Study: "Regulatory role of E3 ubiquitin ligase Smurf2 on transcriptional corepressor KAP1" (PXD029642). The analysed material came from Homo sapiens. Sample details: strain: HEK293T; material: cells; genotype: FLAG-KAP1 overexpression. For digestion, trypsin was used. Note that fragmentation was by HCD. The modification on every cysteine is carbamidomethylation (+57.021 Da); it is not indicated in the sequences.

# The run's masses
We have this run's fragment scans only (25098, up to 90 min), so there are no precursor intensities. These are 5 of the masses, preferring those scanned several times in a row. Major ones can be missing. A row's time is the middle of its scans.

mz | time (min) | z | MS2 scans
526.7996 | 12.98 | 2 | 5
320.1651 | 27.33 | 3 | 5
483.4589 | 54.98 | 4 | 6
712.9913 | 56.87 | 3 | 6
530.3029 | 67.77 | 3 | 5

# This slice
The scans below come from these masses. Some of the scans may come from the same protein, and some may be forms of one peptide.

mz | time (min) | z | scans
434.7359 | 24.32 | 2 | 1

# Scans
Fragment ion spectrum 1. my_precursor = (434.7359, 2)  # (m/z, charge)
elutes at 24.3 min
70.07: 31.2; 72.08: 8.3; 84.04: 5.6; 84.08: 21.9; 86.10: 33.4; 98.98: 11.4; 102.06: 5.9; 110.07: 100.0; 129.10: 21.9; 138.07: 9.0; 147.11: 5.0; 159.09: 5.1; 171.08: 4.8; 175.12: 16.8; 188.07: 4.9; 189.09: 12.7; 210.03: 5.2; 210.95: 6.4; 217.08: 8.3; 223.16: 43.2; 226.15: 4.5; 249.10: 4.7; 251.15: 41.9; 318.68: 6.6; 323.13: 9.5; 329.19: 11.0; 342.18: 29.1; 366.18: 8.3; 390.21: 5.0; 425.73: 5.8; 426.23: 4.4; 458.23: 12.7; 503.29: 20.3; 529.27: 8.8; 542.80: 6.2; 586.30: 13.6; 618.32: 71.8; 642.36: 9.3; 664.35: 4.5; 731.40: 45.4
Leading candidate: HLDLSQR
Probability correct: 99%
From: Zinc finger protein 585B (ZNF585B, Q52M93)
Labelled peaks:
84.04 → imm(Q-NH3)
86.10 → imm(L/I)
110.07 → imm(H)
175.12 → y1
223.16 → a2
251.15 → b2
366.18 → b3
390.21 → y3
425.73 → parent-H2O 2+
426.23 → parent-NH3 2+
503.29 → y4
618.32 → y5
731.40 → y6

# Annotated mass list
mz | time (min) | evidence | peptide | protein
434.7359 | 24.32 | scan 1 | HLDLSQR | ZNF585B